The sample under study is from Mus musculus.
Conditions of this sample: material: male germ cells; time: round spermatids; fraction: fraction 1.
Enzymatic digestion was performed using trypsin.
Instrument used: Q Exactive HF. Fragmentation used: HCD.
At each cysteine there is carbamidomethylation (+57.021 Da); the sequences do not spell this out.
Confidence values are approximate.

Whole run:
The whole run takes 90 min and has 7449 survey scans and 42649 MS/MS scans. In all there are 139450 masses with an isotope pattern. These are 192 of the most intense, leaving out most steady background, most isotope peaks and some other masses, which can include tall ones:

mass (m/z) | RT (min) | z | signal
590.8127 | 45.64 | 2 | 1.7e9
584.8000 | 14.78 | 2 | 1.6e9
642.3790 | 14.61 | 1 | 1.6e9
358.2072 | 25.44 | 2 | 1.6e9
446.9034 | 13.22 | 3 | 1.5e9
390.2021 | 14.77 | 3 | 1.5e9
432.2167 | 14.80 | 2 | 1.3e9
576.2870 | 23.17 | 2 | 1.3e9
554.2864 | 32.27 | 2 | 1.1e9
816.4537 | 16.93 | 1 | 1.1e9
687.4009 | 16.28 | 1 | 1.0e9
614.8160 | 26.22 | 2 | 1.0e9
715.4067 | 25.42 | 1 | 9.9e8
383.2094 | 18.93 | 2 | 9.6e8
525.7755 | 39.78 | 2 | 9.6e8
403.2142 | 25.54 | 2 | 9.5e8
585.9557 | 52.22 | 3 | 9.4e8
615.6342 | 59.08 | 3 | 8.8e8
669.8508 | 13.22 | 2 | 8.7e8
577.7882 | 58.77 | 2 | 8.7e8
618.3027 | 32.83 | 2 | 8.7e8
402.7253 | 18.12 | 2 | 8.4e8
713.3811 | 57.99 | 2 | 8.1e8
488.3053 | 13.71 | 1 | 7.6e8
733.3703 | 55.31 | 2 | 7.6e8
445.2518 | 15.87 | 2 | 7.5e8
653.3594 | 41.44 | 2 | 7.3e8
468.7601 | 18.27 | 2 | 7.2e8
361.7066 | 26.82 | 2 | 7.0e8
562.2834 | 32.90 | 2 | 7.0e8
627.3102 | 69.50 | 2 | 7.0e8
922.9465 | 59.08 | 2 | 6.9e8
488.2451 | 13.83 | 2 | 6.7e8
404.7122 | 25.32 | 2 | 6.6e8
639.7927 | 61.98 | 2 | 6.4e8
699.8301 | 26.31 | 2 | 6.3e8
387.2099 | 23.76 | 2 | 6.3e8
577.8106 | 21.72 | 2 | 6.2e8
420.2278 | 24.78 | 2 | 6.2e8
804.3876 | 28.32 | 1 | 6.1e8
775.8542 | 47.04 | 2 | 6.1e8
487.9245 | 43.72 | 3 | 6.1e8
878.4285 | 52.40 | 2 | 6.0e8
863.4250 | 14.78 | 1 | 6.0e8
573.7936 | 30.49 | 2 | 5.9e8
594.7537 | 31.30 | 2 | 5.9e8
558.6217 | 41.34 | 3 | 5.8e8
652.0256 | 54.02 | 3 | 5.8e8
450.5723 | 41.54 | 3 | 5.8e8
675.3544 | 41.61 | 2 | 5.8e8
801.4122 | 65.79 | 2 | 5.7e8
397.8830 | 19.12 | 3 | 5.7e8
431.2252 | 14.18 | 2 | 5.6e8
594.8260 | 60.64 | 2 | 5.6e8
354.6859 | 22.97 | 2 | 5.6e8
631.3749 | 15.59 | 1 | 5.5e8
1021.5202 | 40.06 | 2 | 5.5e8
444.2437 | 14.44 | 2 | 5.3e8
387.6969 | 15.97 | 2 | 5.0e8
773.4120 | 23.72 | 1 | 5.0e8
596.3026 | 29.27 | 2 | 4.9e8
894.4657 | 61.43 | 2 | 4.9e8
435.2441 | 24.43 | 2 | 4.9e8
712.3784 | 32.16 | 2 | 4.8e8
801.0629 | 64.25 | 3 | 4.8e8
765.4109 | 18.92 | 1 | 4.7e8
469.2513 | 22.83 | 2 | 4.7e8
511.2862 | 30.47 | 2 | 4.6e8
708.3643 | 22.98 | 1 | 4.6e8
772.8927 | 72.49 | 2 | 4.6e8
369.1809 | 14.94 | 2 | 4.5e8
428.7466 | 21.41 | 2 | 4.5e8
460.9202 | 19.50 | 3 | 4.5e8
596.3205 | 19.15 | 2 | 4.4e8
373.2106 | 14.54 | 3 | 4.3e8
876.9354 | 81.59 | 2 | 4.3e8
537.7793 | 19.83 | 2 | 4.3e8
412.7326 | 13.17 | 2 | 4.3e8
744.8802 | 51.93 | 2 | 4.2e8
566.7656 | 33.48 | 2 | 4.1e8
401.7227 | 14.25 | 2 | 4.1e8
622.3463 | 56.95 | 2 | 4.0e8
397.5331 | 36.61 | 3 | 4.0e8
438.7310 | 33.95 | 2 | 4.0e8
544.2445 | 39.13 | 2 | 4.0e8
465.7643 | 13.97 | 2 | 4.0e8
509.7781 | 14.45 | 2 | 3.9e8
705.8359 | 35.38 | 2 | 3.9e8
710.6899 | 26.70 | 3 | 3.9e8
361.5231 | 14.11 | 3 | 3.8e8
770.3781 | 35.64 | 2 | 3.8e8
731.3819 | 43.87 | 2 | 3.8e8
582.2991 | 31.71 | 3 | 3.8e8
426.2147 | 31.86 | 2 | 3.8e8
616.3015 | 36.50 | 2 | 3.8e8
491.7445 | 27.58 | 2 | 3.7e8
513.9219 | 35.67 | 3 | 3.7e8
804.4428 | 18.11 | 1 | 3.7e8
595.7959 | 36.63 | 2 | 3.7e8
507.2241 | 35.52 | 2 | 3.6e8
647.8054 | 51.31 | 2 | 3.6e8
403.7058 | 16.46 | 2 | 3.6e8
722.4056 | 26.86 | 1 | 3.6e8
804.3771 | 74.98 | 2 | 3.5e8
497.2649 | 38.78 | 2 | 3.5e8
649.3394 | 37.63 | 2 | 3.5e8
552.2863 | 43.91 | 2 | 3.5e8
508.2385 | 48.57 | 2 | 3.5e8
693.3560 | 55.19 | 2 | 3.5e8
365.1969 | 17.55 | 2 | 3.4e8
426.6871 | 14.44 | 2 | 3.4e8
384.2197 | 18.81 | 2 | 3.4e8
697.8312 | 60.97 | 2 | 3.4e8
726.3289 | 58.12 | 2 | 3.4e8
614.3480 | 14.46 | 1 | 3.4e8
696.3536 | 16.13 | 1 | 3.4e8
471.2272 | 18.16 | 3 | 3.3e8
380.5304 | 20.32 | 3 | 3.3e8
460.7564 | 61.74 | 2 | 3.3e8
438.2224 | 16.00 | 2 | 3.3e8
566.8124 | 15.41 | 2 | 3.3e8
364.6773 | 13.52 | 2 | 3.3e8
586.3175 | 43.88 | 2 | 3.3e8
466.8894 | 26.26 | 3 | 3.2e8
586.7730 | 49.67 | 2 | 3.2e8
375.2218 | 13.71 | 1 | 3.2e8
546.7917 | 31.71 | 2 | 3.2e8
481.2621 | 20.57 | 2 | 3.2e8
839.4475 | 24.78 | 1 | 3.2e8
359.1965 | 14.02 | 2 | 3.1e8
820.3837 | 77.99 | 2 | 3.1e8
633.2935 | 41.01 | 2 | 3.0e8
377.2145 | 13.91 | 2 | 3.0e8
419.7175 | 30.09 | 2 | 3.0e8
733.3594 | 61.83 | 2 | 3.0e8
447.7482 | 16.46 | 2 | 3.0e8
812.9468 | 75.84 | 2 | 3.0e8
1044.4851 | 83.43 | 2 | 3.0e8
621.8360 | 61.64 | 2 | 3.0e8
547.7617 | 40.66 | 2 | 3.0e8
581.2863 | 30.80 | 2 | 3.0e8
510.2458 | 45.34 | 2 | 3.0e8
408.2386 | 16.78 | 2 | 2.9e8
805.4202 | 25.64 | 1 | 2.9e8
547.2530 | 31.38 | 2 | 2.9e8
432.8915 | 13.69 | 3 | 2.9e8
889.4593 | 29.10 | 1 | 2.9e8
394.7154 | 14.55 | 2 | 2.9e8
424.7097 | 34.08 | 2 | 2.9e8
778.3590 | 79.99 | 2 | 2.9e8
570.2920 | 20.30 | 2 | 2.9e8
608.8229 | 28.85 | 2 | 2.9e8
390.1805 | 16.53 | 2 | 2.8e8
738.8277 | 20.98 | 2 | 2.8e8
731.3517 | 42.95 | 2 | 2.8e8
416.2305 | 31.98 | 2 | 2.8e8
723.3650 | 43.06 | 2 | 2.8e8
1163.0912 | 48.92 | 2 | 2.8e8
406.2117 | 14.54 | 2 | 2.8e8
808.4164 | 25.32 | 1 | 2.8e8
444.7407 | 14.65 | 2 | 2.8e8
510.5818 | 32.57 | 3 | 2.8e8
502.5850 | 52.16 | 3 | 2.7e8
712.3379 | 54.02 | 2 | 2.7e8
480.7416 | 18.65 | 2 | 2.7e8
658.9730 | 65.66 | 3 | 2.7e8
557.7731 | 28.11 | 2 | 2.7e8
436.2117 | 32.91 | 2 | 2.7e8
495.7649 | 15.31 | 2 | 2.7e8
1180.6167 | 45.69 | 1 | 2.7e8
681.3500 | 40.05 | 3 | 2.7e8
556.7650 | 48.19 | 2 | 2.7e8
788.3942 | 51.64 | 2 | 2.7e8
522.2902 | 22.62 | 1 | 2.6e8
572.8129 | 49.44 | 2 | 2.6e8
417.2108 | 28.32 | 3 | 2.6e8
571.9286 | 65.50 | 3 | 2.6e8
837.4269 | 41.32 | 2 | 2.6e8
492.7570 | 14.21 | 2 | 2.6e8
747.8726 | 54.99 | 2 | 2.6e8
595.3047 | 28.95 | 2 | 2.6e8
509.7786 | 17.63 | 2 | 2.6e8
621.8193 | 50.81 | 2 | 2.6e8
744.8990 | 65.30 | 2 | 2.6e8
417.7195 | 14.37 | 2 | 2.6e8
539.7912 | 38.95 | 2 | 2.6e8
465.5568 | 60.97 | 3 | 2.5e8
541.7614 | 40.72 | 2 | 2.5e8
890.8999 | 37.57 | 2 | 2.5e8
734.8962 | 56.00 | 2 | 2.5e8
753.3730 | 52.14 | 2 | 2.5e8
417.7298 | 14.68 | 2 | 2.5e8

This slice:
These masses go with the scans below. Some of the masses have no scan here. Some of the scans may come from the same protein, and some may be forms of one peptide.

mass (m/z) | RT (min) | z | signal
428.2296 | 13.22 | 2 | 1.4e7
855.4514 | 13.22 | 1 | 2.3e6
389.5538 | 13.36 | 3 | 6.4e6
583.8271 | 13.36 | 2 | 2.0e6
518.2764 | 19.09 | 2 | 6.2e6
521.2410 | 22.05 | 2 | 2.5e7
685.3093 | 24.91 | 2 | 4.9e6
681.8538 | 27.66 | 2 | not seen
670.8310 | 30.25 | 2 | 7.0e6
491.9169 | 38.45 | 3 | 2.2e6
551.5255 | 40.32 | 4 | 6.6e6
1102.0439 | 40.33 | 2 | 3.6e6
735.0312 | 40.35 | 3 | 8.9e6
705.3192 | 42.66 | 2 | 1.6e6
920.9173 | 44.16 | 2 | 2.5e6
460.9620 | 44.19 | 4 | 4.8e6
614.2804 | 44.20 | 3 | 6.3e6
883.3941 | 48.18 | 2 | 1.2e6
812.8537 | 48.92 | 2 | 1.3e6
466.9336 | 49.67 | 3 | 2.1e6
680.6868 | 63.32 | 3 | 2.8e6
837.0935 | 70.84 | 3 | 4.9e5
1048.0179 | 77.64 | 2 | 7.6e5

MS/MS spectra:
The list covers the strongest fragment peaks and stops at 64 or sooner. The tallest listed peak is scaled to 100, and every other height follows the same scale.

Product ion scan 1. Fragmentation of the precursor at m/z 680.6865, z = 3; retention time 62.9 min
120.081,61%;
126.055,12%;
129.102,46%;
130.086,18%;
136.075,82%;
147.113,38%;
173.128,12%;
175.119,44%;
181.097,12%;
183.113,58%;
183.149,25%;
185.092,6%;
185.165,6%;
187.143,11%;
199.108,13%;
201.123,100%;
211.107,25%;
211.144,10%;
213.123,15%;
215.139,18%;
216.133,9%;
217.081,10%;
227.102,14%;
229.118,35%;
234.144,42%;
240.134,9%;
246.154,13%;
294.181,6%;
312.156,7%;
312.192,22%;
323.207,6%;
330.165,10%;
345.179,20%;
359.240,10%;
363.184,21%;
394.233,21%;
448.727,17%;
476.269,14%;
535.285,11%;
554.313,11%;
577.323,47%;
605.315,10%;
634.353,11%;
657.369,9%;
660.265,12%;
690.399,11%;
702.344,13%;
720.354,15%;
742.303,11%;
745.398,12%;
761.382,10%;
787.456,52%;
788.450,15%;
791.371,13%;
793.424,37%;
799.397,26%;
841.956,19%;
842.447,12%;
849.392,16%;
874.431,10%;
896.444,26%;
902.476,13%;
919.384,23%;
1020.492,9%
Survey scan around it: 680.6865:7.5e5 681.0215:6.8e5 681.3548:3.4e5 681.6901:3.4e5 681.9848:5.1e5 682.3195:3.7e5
Peptide call: EVEPPPKDVFDPITIESK, 99%
Source protein: Armadillo repeat-containing protein 3 (Armc3, A2AU72)
Peak annotations: immonium F at 120.081, y1-H2O at 129.102, y1-NH3 at 130.086, y1 at 147.113, PI-CO internal at 183.149, IT-CO internal at 187.143, EP-CO internal at 199.108, a2 at 201.123, b2-H2O at 211.107, PI internal at 211.144, IT internal at 215.139, y2-H2O at 216.133, ES internal at 217.081, EP internal at 227.102, b2 at 229.118, y2 at 234.144, PIT-H2O internal at 294.181, PIT internal at 312.192, PPK internal at 323.207, a3 at 330.165, y3-H2O at 345.179, y3 at 363.184, y7++ at 394.233, y4 at 476.269, PPPKD internal at 535.285, PITIE internal at 554.313, y5 at 577.323, PPPKDV internal at 634.353, y6 at 690.399, PKDVFD internal at 702.344, y7 at 787.456, y14++ at 793.424, y15++ at 841.956, b8-H2O at 874.431, y8 at 902.476

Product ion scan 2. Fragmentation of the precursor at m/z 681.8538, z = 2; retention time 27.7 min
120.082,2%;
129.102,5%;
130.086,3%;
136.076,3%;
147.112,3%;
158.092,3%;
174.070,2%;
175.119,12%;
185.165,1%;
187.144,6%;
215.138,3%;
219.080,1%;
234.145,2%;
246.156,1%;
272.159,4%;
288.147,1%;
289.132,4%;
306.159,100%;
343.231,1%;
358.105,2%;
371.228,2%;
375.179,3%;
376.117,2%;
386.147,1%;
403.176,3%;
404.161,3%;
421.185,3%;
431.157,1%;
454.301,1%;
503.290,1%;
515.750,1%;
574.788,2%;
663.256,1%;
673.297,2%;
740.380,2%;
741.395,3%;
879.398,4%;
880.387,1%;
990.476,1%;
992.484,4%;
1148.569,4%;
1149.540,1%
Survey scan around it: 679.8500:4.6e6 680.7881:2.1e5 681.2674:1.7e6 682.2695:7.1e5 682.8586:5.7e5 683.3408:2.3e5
Peptide call: TLGVITCDKEAR, 99%
Source protein: Armadillo repeat-containing protein 3 (Armc3, A2AU72)
Peak annotations: y1-NH3 at 158.092, y1 at 175.119, a2 at 187.144, b2 at 215.138, y2 at 246.156, b3 at 272.159, a4 at 343.231, b4 at 371.228, CDK internal at 404.161, y4 at 503.290, y10++ at 574.788, y7 at 879.398, y8 at 992.484, y10 at 1148.569

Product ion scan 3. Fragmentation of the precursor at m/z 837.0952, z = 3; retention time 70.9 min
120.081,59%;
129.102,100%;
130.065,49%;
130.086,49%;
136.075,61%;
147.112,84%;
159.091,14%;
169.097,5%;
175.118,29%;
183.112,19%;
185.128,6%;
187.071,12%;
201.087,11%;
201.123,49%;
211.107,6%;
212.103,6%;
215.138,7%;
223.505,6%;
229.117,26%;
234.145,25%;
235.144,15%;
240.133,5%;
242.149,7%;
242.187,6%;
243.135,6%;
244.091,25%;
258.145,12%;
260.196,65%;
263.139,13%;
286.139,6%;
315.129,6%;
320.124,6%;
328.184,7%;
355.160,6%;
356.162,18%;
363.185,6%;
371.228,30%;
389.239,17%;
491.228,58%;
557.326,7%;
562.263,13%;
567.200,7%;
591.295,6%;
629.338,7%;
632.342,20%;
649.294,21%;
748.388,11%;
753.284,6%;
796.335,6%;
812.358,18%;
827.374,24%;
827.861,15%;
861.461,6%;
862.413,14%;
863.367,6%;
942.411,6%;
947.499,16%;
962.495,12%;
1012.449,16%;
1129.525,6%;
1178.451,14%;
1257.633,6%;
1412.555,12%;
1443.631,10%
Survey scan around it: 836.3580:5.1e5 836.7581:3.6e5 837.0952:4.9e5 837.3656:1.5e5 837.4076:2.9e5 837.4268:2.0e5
Peptide call: KEDLVYLTSDSPNVLKDLDESK as its M+1 isotope, 90%
Source protein: tRNA methyltransferase 10 homolog A (Trmt10a, Q8C1Z8)
Peak annotations: y1-H2O at 129.102, y1-NH3 at 130.086, immonium Y at 136.075, y1 at 147.112, y2 at 234.145, b2-H2O at 240.133, b2 at 258.145, DLV internal at 328.184, b3-H2O at 355.160, y3 at 363.185, y5 at 591.295, y11++ at 629.338, b6 at 748.388, b7 at 861.461, y8 at 947.499, y17++ at 962.495

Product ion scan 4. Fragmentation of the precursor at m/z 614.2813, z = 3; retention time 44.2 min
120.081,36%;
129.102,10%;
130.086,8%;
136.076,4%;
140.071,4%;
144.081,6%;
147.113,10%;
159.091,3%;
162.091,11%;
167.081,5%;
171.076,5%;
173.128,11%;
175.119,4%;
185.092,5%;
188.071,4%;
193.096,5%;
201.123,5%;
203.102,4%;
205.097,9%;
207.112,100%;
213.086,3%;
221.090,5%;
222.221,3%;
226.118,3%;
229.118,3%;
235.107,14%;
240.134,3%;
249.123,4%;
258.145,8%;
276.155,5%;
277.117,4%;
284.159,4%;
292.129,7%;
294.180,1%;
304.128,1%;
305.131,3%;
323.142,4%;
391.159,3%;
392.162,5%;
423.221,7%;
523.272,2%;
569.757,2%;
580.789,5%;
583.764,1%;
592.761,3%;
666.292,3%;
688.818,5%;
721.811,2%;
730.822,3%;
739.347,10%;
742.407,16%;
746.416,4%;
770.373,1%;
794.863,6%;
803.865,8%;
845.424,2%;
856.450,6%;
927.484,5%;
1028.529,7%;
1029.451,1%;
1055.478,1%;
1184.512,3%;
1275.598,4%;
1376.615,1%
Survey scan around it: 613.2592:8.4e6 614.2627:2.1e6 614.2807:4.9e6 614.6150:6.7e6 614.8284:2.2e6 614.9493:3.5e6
Peptide call: SFETTDDSLREHFEK, 99%
Source protein: Heterogeneous nuclear ribonucleoprotein A3 (Hnrnpa3, Q8BG05)
Peak annotations: immonium F at 120.081, y1-H2O at 129.102, y1-NH3 at 130.086, y1 at 147.113, SL-CO internal at 173.128, TT-H2O internal at 185.092, SL internal at 201.123, TT internal at 203.102, a2 at 207.112, b2 at 235.107, FE-CO internal at 249.123, y2-H2O at 258.145, y2 at 276.155, FE internal at 277.117, y3 at 423.221, y8++ at 523.272, y9++ at 580.789, y11++ at 688.818, y12++ at 739.347, y13-H2O++ at 794.863, y13++ at 803.865, y6 at 845.424, y10 at 1275.598

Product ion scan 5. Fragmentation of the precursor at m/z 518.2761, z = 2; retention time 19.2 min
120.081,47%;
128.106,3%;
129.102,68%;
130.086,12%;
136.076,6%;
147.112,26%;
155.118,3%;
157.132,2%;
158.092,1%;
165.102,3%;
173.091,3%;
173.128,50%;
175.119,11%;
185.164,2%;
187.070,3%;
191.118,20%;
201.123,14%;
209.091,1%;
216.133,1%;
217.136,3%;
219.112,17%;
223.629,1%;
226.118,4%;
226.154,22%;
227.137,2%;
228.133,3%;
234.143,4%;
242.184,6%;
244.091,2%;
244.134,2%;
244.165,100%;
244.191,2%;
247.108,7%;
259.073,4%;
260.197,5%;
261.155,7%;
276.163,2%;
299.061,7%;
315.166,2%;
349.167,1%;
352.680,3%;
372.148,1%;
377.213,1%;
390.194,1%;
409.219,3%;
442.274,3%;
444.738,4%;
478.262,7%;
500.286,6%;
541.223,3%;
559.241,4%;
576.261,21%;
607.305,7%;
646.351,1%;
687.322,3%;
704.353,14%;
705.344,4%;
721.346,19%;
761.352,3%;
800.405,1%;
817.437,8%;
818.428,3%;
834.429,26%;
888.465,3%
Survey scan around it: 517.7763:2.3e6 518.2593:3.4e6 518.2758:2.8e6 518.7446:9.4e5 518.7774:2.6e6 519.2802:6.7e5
Peptide call: FALKGEENK, 99%
Source protein: Armadillo repeat-containing protein 3 (Armc3, A2AU72)
Peak annotations: immonium F at 120.081, y1-H2O at 129.102, y1-NH3 at 130.086, y1 at 147.112, a2 at 191.118, b2 at 219.112, y2 at 261.155, b6-NH3++ at 315.166, y6++ at 352.680, y3 at 390.194, y7++ at 409.219, b4-H2O at 442.274, y8++ at 444.738, b5-NH3 at 500.286, y5-NH3 at 559.241, y5 at 576.261, b6 at 646.351, y6-NH3 at 687.322, y6 at 704.353, y7-NH3 at 800.405, y7 at 817.437, y8 at 888.465

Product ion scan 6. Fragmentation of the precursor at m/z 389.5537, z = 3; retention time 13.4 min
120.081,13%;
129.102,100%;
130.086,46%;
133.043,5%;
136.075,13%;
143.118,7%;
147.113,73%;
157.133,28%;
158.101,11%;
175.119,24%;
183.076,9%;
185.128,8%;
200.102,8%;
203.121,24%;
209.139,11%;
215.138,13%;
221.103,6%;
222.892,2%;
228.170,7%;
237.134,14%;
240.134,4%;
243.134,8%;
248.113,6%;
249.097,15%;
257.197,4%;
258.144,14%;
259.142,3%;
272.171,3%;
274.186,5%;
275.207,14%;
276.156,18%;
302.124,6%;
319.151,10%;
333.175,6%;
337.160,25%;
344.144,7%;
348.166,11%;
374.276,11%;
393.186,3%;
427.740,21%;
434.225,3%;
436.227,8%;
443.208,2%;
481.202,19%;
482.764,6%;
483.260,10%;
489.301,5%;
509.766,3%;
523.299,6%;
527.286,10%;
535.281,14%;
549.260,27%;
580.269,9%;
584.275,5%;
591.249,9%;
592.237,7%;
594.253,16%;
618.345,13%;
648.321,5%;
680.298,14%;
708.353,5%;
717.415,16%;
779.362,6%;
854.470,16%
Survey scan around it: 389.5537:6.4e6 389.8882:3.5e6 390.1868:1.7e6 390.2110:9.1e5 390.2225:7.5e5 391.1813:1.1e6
Peptide call: IAQHVEDVKK, 99%
Source protein: Syntaxin-2 (Stx2, Q00262)
Peak annotations: y1-H2O at 129.102, y1-NH3 at 130.086, y1 at 147.113, a2 at 157.133, b2 at 185.128, y2-H2O at 257.197, y2 at 275.207, AQH internal at 337.160, VED internal at 344.144, y3 at 374.276, y7++ at 427.740, AQHV internal at 436.227, HVED internal at 481.202, y8-H2O++ at 482.764, y8-NH3++ at 483.260, y4 at 489.301, y9++ at 527.286, y5 at 618.345, y6 at 717.415, y7 at 854.470

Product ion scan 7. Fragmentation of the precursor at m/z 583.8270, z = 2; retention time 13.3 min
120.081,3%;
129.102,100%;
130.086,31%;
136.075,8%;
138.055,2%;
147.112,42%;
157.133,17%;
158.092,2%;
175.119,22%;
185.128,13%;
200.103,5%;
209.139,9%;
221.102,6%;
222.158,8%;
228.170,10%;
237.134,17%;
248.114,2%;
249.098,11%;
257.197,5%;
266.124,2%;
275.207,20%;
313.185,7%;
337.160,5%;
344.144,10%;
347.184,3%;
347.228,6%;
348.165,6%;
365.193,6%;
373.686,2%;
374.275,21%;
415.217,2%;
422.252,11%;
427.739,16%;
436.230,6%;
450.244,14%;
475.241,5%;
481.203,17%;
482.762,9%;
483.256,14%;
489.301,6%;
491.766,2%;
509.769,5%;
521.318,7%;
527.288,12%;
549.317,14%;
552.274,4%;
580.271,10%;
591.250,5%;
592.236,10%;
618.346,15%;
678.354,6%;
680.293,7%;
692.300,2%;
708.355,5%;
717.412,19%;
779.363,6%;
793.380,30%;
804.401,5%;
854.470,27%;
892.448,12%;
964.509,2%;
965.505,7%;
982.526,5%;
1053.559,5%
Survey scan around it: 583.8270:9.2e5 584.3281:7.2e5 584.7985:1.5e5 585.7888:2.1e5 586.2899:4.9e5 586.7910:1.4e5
The same neutral mass as scan 6, in a different charge state and at about the same time. The peaks in common include that scan's y2, y3, y4, y5, y6, y7, y7++ and y9++.
Peptide call: IAQHVEDVKK, 99%
Source protein: Syntaxin-2 (Stx2, Q00262)
Peak annotations: y1-H2O at 129.102, y1-NH3 at 130.086, y1 at 147.112, a2 at 157.133, b2 at 185.128, AQ internal at 200.103, HV-CO internal at 209.139, VK internal at 228.170, HV internal at 237.134, y2-H2O at 257.197, QH internal at 266.124, y2 at 275.207, b3 at 313.185, AQH internal at 337.160, VED internal at 344.144, QHV internal at 365.193, y3 at 374.275, a4 at 422.252, y7++ at 427.739, AQHV internal at 436.230, b4 at 450.244, HVED internal at 481.203, y8-H2O++ at 482.762, y8-NH3++ at 483.256, y4 at 489.301, y8++ at 491.766, a5 at 521.318, y9++ at 527.288, b5 at 549.317, y5 at 618.346, b6 at 678.354, y6 at 717.412, b7 at 793.380, y7 at 854.470, b8 at 892.448, y8-H2O at 964.509, y8-NH3 at 965.505, y8 at 982.526, y9 at 1053.559

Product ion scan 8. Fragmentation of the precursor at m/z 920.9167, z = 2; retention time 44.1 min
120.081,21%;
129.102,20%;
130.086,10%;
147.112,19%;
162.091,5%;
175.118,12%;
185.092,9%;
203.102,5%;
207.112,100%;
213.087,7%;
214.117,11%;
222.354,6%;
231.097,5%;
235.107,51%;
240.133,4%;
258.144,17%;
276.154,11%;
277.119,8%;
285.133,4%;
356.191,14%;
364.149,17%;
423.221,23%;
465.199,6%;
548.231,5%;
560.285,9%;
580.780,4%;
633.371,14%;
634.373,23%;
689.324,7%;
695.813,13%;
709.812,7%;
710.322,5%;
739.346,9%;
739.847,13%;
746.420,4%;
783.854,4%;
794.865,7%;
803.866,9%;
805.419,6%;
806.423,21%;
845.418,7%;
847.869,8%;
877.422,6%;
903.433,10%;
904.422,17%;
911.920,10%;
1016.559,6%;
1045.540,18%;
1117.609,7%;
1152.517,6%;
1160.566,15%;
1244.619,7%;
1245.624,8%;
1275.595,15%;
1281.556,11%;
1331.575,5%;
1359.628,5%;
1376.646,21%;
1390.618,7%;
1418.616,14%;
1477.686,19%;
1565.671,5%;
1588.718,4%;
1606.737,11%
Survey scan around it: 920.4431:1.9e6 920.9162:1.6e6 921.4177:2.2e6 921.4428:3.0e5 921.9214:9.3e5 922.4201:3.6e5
Same neutral mass as scan 4, in a different charge state and at about the same time. Shared peaks include scan 4's y1, y2, y3, y6, y9++, y10, y12++ and y13++.
Peptide call: SFETTDDSLREHFEK, 99%
Source protein: Heterogeneous nuclear ribonucleoprotein A3 (Hnrnpa3, Q8BG05)
Peak annotations: immonium F at 120.081, y1-H2O at 129.102, y1-NH3 at 130.086, y1 at 147.112, TT-H2O internal at 185.092, TT internal at 203.102, a2 at 207.112, ET-H2O internal at 213.087, ET internal at 231.097, b2 at 235.107, y2-H2O at 258.144, y2 at 276.154, FE internal at 277.119, HF internal at 285.133, b3 at 364.149, y3 at 423.221, b4 at 465.199, b5-H2O at 548.231, y4 at 560.285, y9++ at 580.780, y5 at 689.324, b12++ at 709.812, y12++ at 739.346, y12++ isotope at 739.847, y13-H2O++ at 794.865, y13++ at 803.866, y6 at 845.418, b14++ at 847.869, prec-H2O++ at 911.920, y8 at 1045.540, b10 at 1152.517, y9 at 1160.566, y10 at 1275.595, b11 at 1281.556, y11-NH3 at 1359.628, y11 at 1376.646, a12 at 1390.618, b12 at 1418.616, y12 at 1477.686, b13 at 1565.671, y13-H2O at 1588.718, y13 at 1606.737

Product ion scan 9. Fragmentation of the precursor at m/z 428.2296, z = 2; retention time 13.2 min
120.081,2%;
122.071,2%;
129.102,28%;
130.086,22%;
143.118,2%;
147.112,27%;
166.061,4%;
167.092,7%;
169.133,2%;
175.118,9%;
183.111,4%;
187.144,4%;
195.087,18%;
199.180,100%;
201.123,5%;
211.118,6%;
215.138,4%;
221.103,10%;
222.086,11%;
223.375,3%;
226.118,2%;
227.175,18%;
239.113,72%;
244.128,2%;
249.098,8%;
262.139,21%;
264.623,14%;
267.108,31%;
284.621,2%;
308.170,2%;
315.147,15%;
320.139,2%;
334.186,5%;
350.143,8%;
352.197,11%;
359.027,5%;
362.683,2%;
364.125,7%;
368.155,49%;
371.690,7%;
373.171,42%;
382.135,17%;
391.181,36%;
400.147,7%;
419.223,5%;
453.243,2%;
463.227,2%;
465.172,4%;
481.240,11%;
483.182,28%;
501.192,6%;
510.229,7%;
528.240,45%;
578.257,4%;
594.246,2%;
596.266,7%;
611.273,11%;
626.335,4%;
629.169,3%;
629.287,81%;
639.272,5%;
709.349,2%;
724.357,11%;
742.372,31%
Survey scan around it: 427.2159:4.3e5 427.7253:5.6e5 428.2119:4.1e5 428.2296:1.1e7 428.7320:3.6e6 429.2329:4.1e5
Peptide call: LLTHEDK, 99%
Source protein: Armadillo repeat-containing protein 3 (Armc3, A2AU72)
Peak annotations: y1-H2O at 129.102, y1-NH3 at 130.086, y1 at 147.112, LT-CO internal at 187.144, a2 at 199.180, TH-CO internal at 211.118, LT internal at 215.138, TH-H2O internal at 221.103, b2 at 227.175, TH internal at 239.113, y2-H2O at 244.128, HE-H2O internal at 249.098, y2 at 262.139, y4++ at 264.623, HE internal at 267.108, y5++ at 315.147, LTH-H2O internal at 334.186, THE-H2O internal at 350.143, LTH internal at 352.197, y6-H2O++ at 362.683, HED-H2O internal at 364.125, THE internal at 368.155, y6++ at 371.690, y3-H2O at 373.171, HED internal at 382.135, y3 at 391.181, prec-H2O++ at 419.223, LTHE internal at 481.240, THED internal at 483.182, y4-H2O at 510.229, y4 at 528.240, y5-H2O at 611.273, y5 at 629.287, b6 at 709.349, y6-H2O at 724.357, y6 at 742.372

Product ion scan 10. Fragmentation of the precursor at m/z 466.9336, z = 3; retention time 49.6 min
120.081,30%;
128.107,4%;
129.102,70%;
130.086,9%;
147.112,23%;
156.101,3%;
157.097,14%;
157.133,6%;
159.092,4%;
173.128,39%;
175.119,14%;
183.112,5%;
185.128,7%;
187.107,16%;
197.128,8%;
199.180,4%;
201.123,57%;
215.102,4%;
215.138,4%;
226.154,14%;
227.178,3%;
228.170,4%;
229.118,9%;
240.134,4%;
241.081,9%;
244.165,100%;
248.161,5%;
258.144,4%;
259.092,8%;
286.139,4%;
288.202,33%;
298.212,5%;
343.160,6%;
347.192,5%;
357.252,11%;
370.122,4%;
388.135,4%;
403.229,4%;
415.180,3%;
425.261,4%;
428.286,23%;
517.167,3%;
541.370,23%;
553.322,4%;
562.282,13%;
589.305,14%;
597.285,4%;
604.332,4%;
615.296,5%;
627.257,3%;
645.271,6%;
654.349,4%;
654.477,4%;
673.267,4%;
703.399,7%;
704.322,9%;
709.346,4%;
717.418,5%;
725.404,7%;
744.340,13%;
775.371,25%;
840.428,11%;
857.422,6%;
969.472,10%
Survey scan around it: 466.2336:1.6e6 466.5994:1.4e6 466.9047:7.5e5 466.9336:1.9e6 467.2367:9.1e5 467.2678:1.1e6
Peptide call: VKEEEEILALPK as its M+1 isotope, 99%
Source protein: Armadillo repeat-containing protein 3 (Armc3, A2AU72)
Peak annotations: y1-H2O at 129.102, y1-NH3 at 130.086, y1 at 147.112, y2-H2O at 226.154, b2 at 228.170, y2 at 244.165, ILA internal at 298.212, y3 at 357.252, EEE-H2O internal at 370.122, EEE internal at 388.135, y4 at 428.286, y5 at 541.370, b5-H2O at 597.285, b5 at 615.296, b6 at 744.340, b7 at 857.422

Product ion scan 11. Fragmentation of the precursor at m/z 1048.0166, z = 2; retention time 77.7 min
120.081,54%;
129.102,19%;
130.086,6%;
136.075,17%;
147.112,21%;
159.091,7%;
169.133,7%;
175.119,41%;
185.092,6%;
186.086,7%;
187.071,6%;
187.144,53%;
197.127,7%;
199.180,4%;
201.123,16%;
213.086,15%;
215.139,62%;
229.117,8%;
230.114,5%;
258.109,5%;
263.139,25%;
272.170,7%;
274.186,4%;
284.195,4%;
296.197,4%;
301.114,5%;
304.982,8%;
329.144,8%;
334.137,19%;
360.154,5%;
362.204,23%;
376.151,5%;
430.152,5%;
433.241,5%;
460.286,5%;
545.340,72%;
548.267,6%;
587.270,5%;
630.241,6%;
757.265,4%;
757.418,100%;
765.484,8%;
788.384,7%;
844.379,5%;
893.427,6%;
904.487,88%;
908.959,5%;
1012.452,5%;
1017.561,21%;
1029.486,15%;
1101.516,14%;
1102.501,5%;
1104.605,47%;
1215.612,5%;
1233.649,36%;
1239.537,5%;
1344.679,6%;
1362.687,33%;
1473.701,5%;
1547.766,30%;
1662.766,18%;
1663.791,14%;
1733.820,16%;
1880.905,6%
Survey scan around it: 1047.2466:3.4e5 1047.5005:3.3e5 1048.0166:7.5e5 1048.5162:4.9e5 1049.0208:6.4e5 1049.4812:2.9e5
Peptide call: TLFADGQEESIFPDGTIVR, 99%
Source protein: Centrosomal P4.1-associated protein (Cpap, Q569L8)
Peak annotations: immonium F at 120.081, y1 at 175.119, PD-CO internal at 185.092, GQ internal at 186.086, AD internal at 187.071, a2 at 187.144, b2-H2O at 197.127, SI internal at 201.123, PD internal at 213.086, b2 at 215.139, QE-CO internal at 230.114, QE internal at 258.109, y2 at 274.186, DGQ internal at 301.114, FAD internal at 334.137, FPD internal at 360.154, b3 at 362.204, DGQE internal at 430.152, b4 at 433.241, y5 at 545.340, b5 at 548.267, y7 at 757.418, b8-H2O at 844.379, y8 at 904.487, y9 at 1017.561, y10 at 1104.605, y11 at 1233.649, y12-H2O at 1344.679, y12 at 1362.687, y13-NH3 at 1473.701, y14 at 1547.766, y15 at 1662.766, y16 at 1733.820, y17 at 1880.905

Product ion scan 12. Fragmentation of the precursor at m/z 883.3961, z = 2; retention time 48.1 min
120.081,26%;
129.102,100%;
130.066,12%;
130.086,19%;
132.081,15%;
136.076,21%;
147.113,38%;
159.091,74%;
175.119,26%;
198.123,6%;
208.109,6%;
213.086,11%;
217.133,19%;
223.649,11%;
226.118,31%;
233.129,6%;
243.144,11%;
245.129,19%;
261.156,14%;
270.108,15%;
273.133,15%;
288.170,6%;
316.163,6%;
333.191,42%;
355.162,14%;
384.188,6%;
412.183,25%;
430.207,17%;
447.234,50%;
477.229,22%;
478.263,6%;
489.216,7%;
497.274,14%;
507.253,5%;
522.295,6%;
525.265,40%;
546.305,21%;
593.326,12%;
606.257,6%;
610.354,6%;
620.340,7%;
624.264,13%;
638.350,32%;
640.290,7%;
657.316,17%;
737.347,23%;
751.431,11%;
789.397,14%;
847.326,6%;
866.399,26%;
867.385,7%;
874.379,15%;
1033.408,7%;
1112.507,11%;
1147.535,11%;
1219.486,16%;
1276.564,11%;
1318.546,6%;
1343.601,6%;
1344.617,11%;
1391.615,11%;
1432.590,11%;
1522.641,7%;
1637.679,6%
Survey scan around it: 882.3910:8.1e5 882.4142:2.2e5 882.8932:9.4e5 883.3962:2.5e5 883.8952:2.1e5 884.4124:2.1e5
Peptide call: KNMDENDQ[+0.9840]GWVNWK as its M+1 isotope, 60%; KNMDENDQGWVNWK as its M+2 isotope, 20%; KNMDEN[+0.9840]DQGWVNWK as its M+1 isotope, 5%
The extra dalton could be deamidation or an isotope peak.
Source protein: tRNA methyltransferase 10 homolog A (Trmt10a, Q8C1Z8)
Peak annotations, taking the likeliest candidate: y1-H2O at 129.102, y1-NH3 at 130.086, y1 at 147.113, immonium W at 159.091, b2-NH3 at 226.118, b2 at 243.144, y2-NH3 at 316.163, y2 at 333.191, y3-NH3 at 430.207, y3 at 447.234, b4 at 489.216, y4 at 546.305, y6 at 789.397, b7 at 847.326, prec-NH3++ at 874.379, b9 at 1033.408, y9 at 1147.535, b10 at 1219.486, y10 at 1276.564, b11 at 1318.546, b12 at 1432.590, y12 at 1522.641

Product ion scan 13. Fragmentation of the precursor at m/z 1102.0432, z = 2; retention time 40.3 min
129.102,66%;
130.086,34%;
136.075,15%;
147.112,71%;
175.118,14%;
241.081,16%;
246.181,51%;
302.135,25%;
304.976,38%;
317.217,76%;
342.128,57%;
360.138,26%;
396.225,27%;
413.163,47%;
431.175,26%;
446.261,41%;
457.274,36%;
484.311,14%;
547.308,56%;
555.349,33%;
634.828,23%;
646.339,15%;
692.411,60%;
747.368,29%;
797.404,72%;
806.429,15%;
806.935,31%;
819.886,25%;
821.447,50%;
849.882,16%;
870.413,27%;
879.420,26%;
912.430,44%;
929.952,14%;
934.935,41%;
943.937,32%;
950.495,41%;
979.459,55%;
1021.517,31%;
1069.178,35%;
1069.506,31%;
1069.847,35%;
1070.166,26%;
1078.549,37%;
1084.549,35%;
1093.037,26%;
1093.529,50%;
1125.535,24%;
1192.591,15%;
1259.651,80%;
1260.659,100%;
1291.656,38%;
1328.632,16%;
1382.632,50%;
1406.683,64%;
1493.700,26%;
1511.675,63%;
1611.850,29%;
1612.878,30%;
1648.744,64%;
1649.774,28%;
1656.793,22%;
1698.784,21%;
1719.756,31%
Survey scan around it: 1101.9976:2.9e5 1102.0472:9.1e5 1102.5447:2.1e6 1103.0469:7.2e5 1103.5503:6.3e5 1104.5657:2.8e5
Peptide call: KLLEAHEEQNVDSYTEAVK, 99%
Source protein: Alpha-soluble NSF attachment protein (Napa, Q9DB05)
Peak annotations: y1-H2O at 129.102, y1-NH3 at 130.086, immonium Y at 136.075, y1 at 147.112, y2 at 246.181, VDS internal at 302.135, y3 at 317.217, y4 at 446.261, b4 at 484.311, y5 at 547.308, b5 at 555.349, b11++ at 646.339, b6 at 692.411, b13++ at 747.368, y7 at 797.404, b14-H2O++ at 819.886, b7 at 821.447, b15-H2O++ at 870.413, b15++ at 879.420, y8 at 912.430, b16-H2O++ at 934.935, b16++ at 943.937, b8 at 950.495, b17++ at 979.459, b9 at 1078.549, prec-H2O++ at 1093.037, prec-NH3++ at 1093.529, y10 at 1125.535, b10 at 1192.591, b11 at 1291.656, y12 at 1382.632, b12 at 1406.683, b13 at 1493.700, y13 at 1511.675, y14 at 1648.744, b14 at 1656.793, y15 at 1719.756

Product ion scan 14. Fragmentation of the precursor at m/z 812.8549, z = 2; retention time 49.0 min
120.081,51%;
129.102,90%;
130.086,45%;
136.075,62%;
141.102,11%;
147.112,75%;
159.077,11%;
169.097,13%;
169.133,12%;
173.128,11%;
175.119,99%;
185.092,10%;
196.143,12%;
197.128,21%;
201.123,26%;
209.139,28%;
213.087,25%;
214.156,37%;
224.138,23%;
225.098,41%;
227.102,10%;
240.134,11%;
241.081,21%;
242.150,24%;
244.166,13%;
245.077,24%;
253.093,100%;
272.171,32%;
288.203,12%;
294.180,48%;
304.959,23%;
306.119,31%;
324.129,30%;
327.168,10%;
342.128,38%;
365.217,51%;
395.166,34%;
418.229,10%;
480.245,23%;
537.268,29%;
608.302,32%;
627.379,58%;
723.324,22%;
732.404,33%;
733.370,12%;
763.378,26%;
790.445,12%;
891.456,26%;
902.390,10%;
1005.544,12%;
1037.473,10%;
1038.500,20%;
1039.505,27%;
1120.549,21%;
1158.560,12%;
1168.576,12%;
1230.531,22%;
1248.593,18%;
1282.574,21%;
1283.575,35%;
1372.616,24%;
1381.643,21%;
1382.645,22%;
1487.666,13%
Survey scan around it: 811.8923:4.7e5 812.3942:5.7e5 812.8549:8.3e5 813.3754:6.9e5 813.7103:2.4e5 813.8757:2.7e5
Peptide call: HDAATCFVDAGN[+0.9840]AFK, 99%
Source protein: Alpha-soluble NSF attachment protein (Napa, Q9DB05)
Peak annotations: immonium F at 120.081, y1-H2O at 129.102, y1-NH3 at 130.086, y1 at 147.112, a2 at 225.098, b2 at 253.093, y2 at 294.180, b3-H2O at 306.119, b3 at 324.129, y3 at 365.217, b4 at 395.166, y4 at 480.245, y5 at 537.268, y6 at 608.302, y7 at 723.324, b8 at 902.390, y11 at 1230.531, y12-H2O at 1283.575, y13 at 1372.616

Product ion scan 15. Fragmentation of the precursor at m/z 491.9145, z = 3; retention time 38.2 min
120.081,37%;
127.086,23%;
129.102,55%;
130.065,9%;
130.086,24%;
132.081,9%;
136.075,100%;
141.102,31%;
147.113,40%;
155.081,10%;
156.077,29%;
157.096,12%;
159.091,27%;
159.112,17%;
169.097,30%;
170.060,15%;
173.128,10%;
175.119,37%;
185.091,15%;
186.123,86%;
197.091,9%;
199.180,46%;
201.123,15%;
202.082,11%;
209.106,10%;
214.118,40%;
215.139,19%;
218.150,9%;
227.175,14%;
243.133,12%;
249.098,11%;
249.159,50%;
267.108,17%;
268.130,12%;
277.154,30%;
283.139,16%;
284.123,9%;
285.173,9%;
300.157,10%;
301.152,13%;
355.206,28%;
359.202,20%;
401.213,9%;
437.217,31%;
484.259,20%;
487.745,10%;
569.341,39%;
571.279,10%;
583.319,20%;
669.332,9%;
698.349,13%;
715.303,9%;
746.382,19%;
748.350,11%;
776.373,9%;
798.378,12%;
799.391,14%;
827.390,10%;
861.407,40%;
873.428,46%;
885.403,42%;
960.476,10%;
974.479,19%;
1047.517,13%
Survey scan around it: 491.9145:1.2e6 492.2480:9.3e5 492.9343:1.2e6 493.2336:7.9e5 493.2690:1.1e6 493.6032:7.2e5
Peptide call: NVVNSVDYVEHAK, 99%
Source protein: Syntaxin-2 (Stx2, Q00262)
Peak annotations: y1-H2O at 129.102, y1-NH3 at 130.086, immonium Y at 136.075, y1 at 147.113, a2 at 186.123, b2-NH3 at 197.091, y2-NH3 at 201.123, b2 at 214.118, y2 at 218.150, VNS-H2O internal at 283.139, VNS internal at 301.152, y3 at 355.206, VEHA internal at 437.217, y5 at 583.319, y6 at 746.382, y7 at 861.407, y8 at 960.476, y9 at 1047.517

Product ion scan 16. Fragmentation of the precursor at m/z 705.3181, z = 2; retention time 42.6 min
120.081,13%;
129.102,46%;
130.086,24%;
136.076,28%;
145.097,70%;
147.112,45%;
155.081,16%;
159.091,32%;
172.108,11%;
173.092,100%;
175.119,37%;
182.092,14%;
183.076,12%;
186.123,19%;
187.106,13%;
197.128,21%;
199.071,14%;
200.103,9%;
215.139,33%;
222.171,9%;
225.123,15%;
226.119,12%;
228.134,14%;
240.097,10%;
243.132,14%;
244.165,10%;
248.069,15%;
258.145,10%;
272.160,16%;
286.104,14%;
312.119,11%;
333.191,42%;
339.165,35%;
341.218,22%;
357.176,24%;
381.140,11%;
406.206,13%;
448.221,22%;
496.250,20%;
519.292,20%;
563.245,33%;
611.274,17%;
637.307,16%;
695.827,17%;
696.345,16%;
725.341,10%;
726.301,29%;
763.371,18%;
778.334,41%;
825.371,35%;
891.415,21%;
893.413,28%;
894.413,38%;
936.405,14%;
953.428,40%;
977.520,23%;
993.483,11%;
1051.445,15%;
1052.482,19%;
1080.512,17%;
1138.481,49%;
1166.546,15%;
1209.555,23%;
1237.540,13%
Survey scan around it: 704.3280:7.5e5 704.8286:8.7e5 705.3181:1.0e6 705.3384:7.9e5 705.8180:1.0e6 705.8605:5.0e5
Peptide call: TAVSCLSQN[+0.9840]DWK, 99%
Source protein: DCN1-like protein 1 (Dcun1d1, Q9QZ73)
Peak annotations: y1-H2O at 129.102, y1-NH3 at 130.086, a2 at 145.097, y1 at 147.112, b2-H2O at 155.081, immonium W at 159.091, b2 at 173.092, a3 at 244.165, AVS internal at 258.145, b3 at 272.160, y2 at 333.191, y3 at 448.221, y4 at 563.245, y6 at 778.334, y7 at 891.415, y8 at 1051.445, y9 at 1138.481, y10 at 1237.540

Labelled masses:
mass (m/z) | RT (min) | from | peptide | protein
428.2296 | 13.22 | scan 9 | LLTHEDK | Armc3
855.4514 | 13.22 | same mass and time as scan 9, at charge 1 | LLTHEDK | Armc3
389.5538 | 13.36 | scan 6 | IAQHVEDVKK | Stx2
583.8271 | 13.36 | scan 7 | IAQHVEDVKK | Stx2
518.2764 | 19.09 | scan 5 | FALKGEENK | Armc3
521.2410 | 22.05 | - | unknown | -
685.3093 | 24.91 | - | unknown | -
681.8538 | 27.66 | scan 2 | TLGVITCDKEAR | Armc3
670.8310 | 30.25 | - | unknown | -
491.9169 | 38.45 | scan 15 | NVVNSVDYVEHAK | Stx2
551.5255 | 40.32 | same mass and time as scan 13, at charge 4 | KLLEAHEEQNVDSYTEAVK | Napa
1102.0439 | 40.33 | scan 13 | KLLEAHEEQNVDSYTEAVK | Napa
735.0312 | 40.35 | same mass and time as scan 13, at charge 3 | KLLEAHEEQNVDSYTEAVK | Napa
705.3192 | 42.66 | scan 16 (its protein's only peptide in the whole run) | TAVSCLSQN[+0.9840]DWK | Dcun1d1 (rests on one peptide)
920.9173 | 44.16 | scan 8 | SFETTDDSLREHFEK | Hnrnpa3
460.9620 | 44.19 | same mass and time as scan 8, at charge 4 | SFETTDDSLREHFEK | Hnrnpa3
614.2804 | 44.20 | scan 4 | SFETTDDSLREHFEK | Hnrnpa3
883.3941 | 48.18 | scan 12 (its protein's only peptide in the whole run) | KNMDENDQ[+0.9840]GWVNWK as its M+1 isotope (uncertain) | Trmt10a (rests on one peptide)
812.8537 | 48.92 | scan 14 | HDAATCFVDAGN[+0.9840]AFK | Napa
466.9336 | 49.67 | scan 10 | VKEEEEILALPK as its M+1 isotope | Armc3
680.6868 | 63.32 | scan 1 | EVEPPPKDVFDPITIESK | Armc3
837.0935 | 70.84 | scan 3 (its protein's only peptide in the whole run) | KEDLVYLTSDSPNVLKDLDESK as its M+1 isotope | Trmt10a (rests on one peptide)
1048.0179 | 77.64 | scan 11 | TLFADGQEESIFPDGTIVR | Cpap

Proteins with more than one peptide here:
- Scans 1, 2, 5, 9 and 10: 5 peptides of Armadillo repeat-containing protein 3 (Armc3, A2AU72). These scans cover residues 8-25, 52-60, 75-81, 214-225 and 703-714 of its 881 residues.
- Scans 3 and 12: 2 peptides of tRNA methyltransferase 10 homolog A (Trmt10a, Q8C1Z8). These scans cover residues 151-164 and 179-200 of its 328 residues.
- Scans 6, 7 and 15: 2 peptides of Syntaxin-2 (Stx2, Q00262). These scans cover residues 47-56 and 236-248 of its 289 residues.
- Scans 13 and 14: 2 peptides of Alpha-soluble NSF attachment protein (Napa, Q9DB05). These scans cover residues 79-93 and 246-264 of its 295 residues.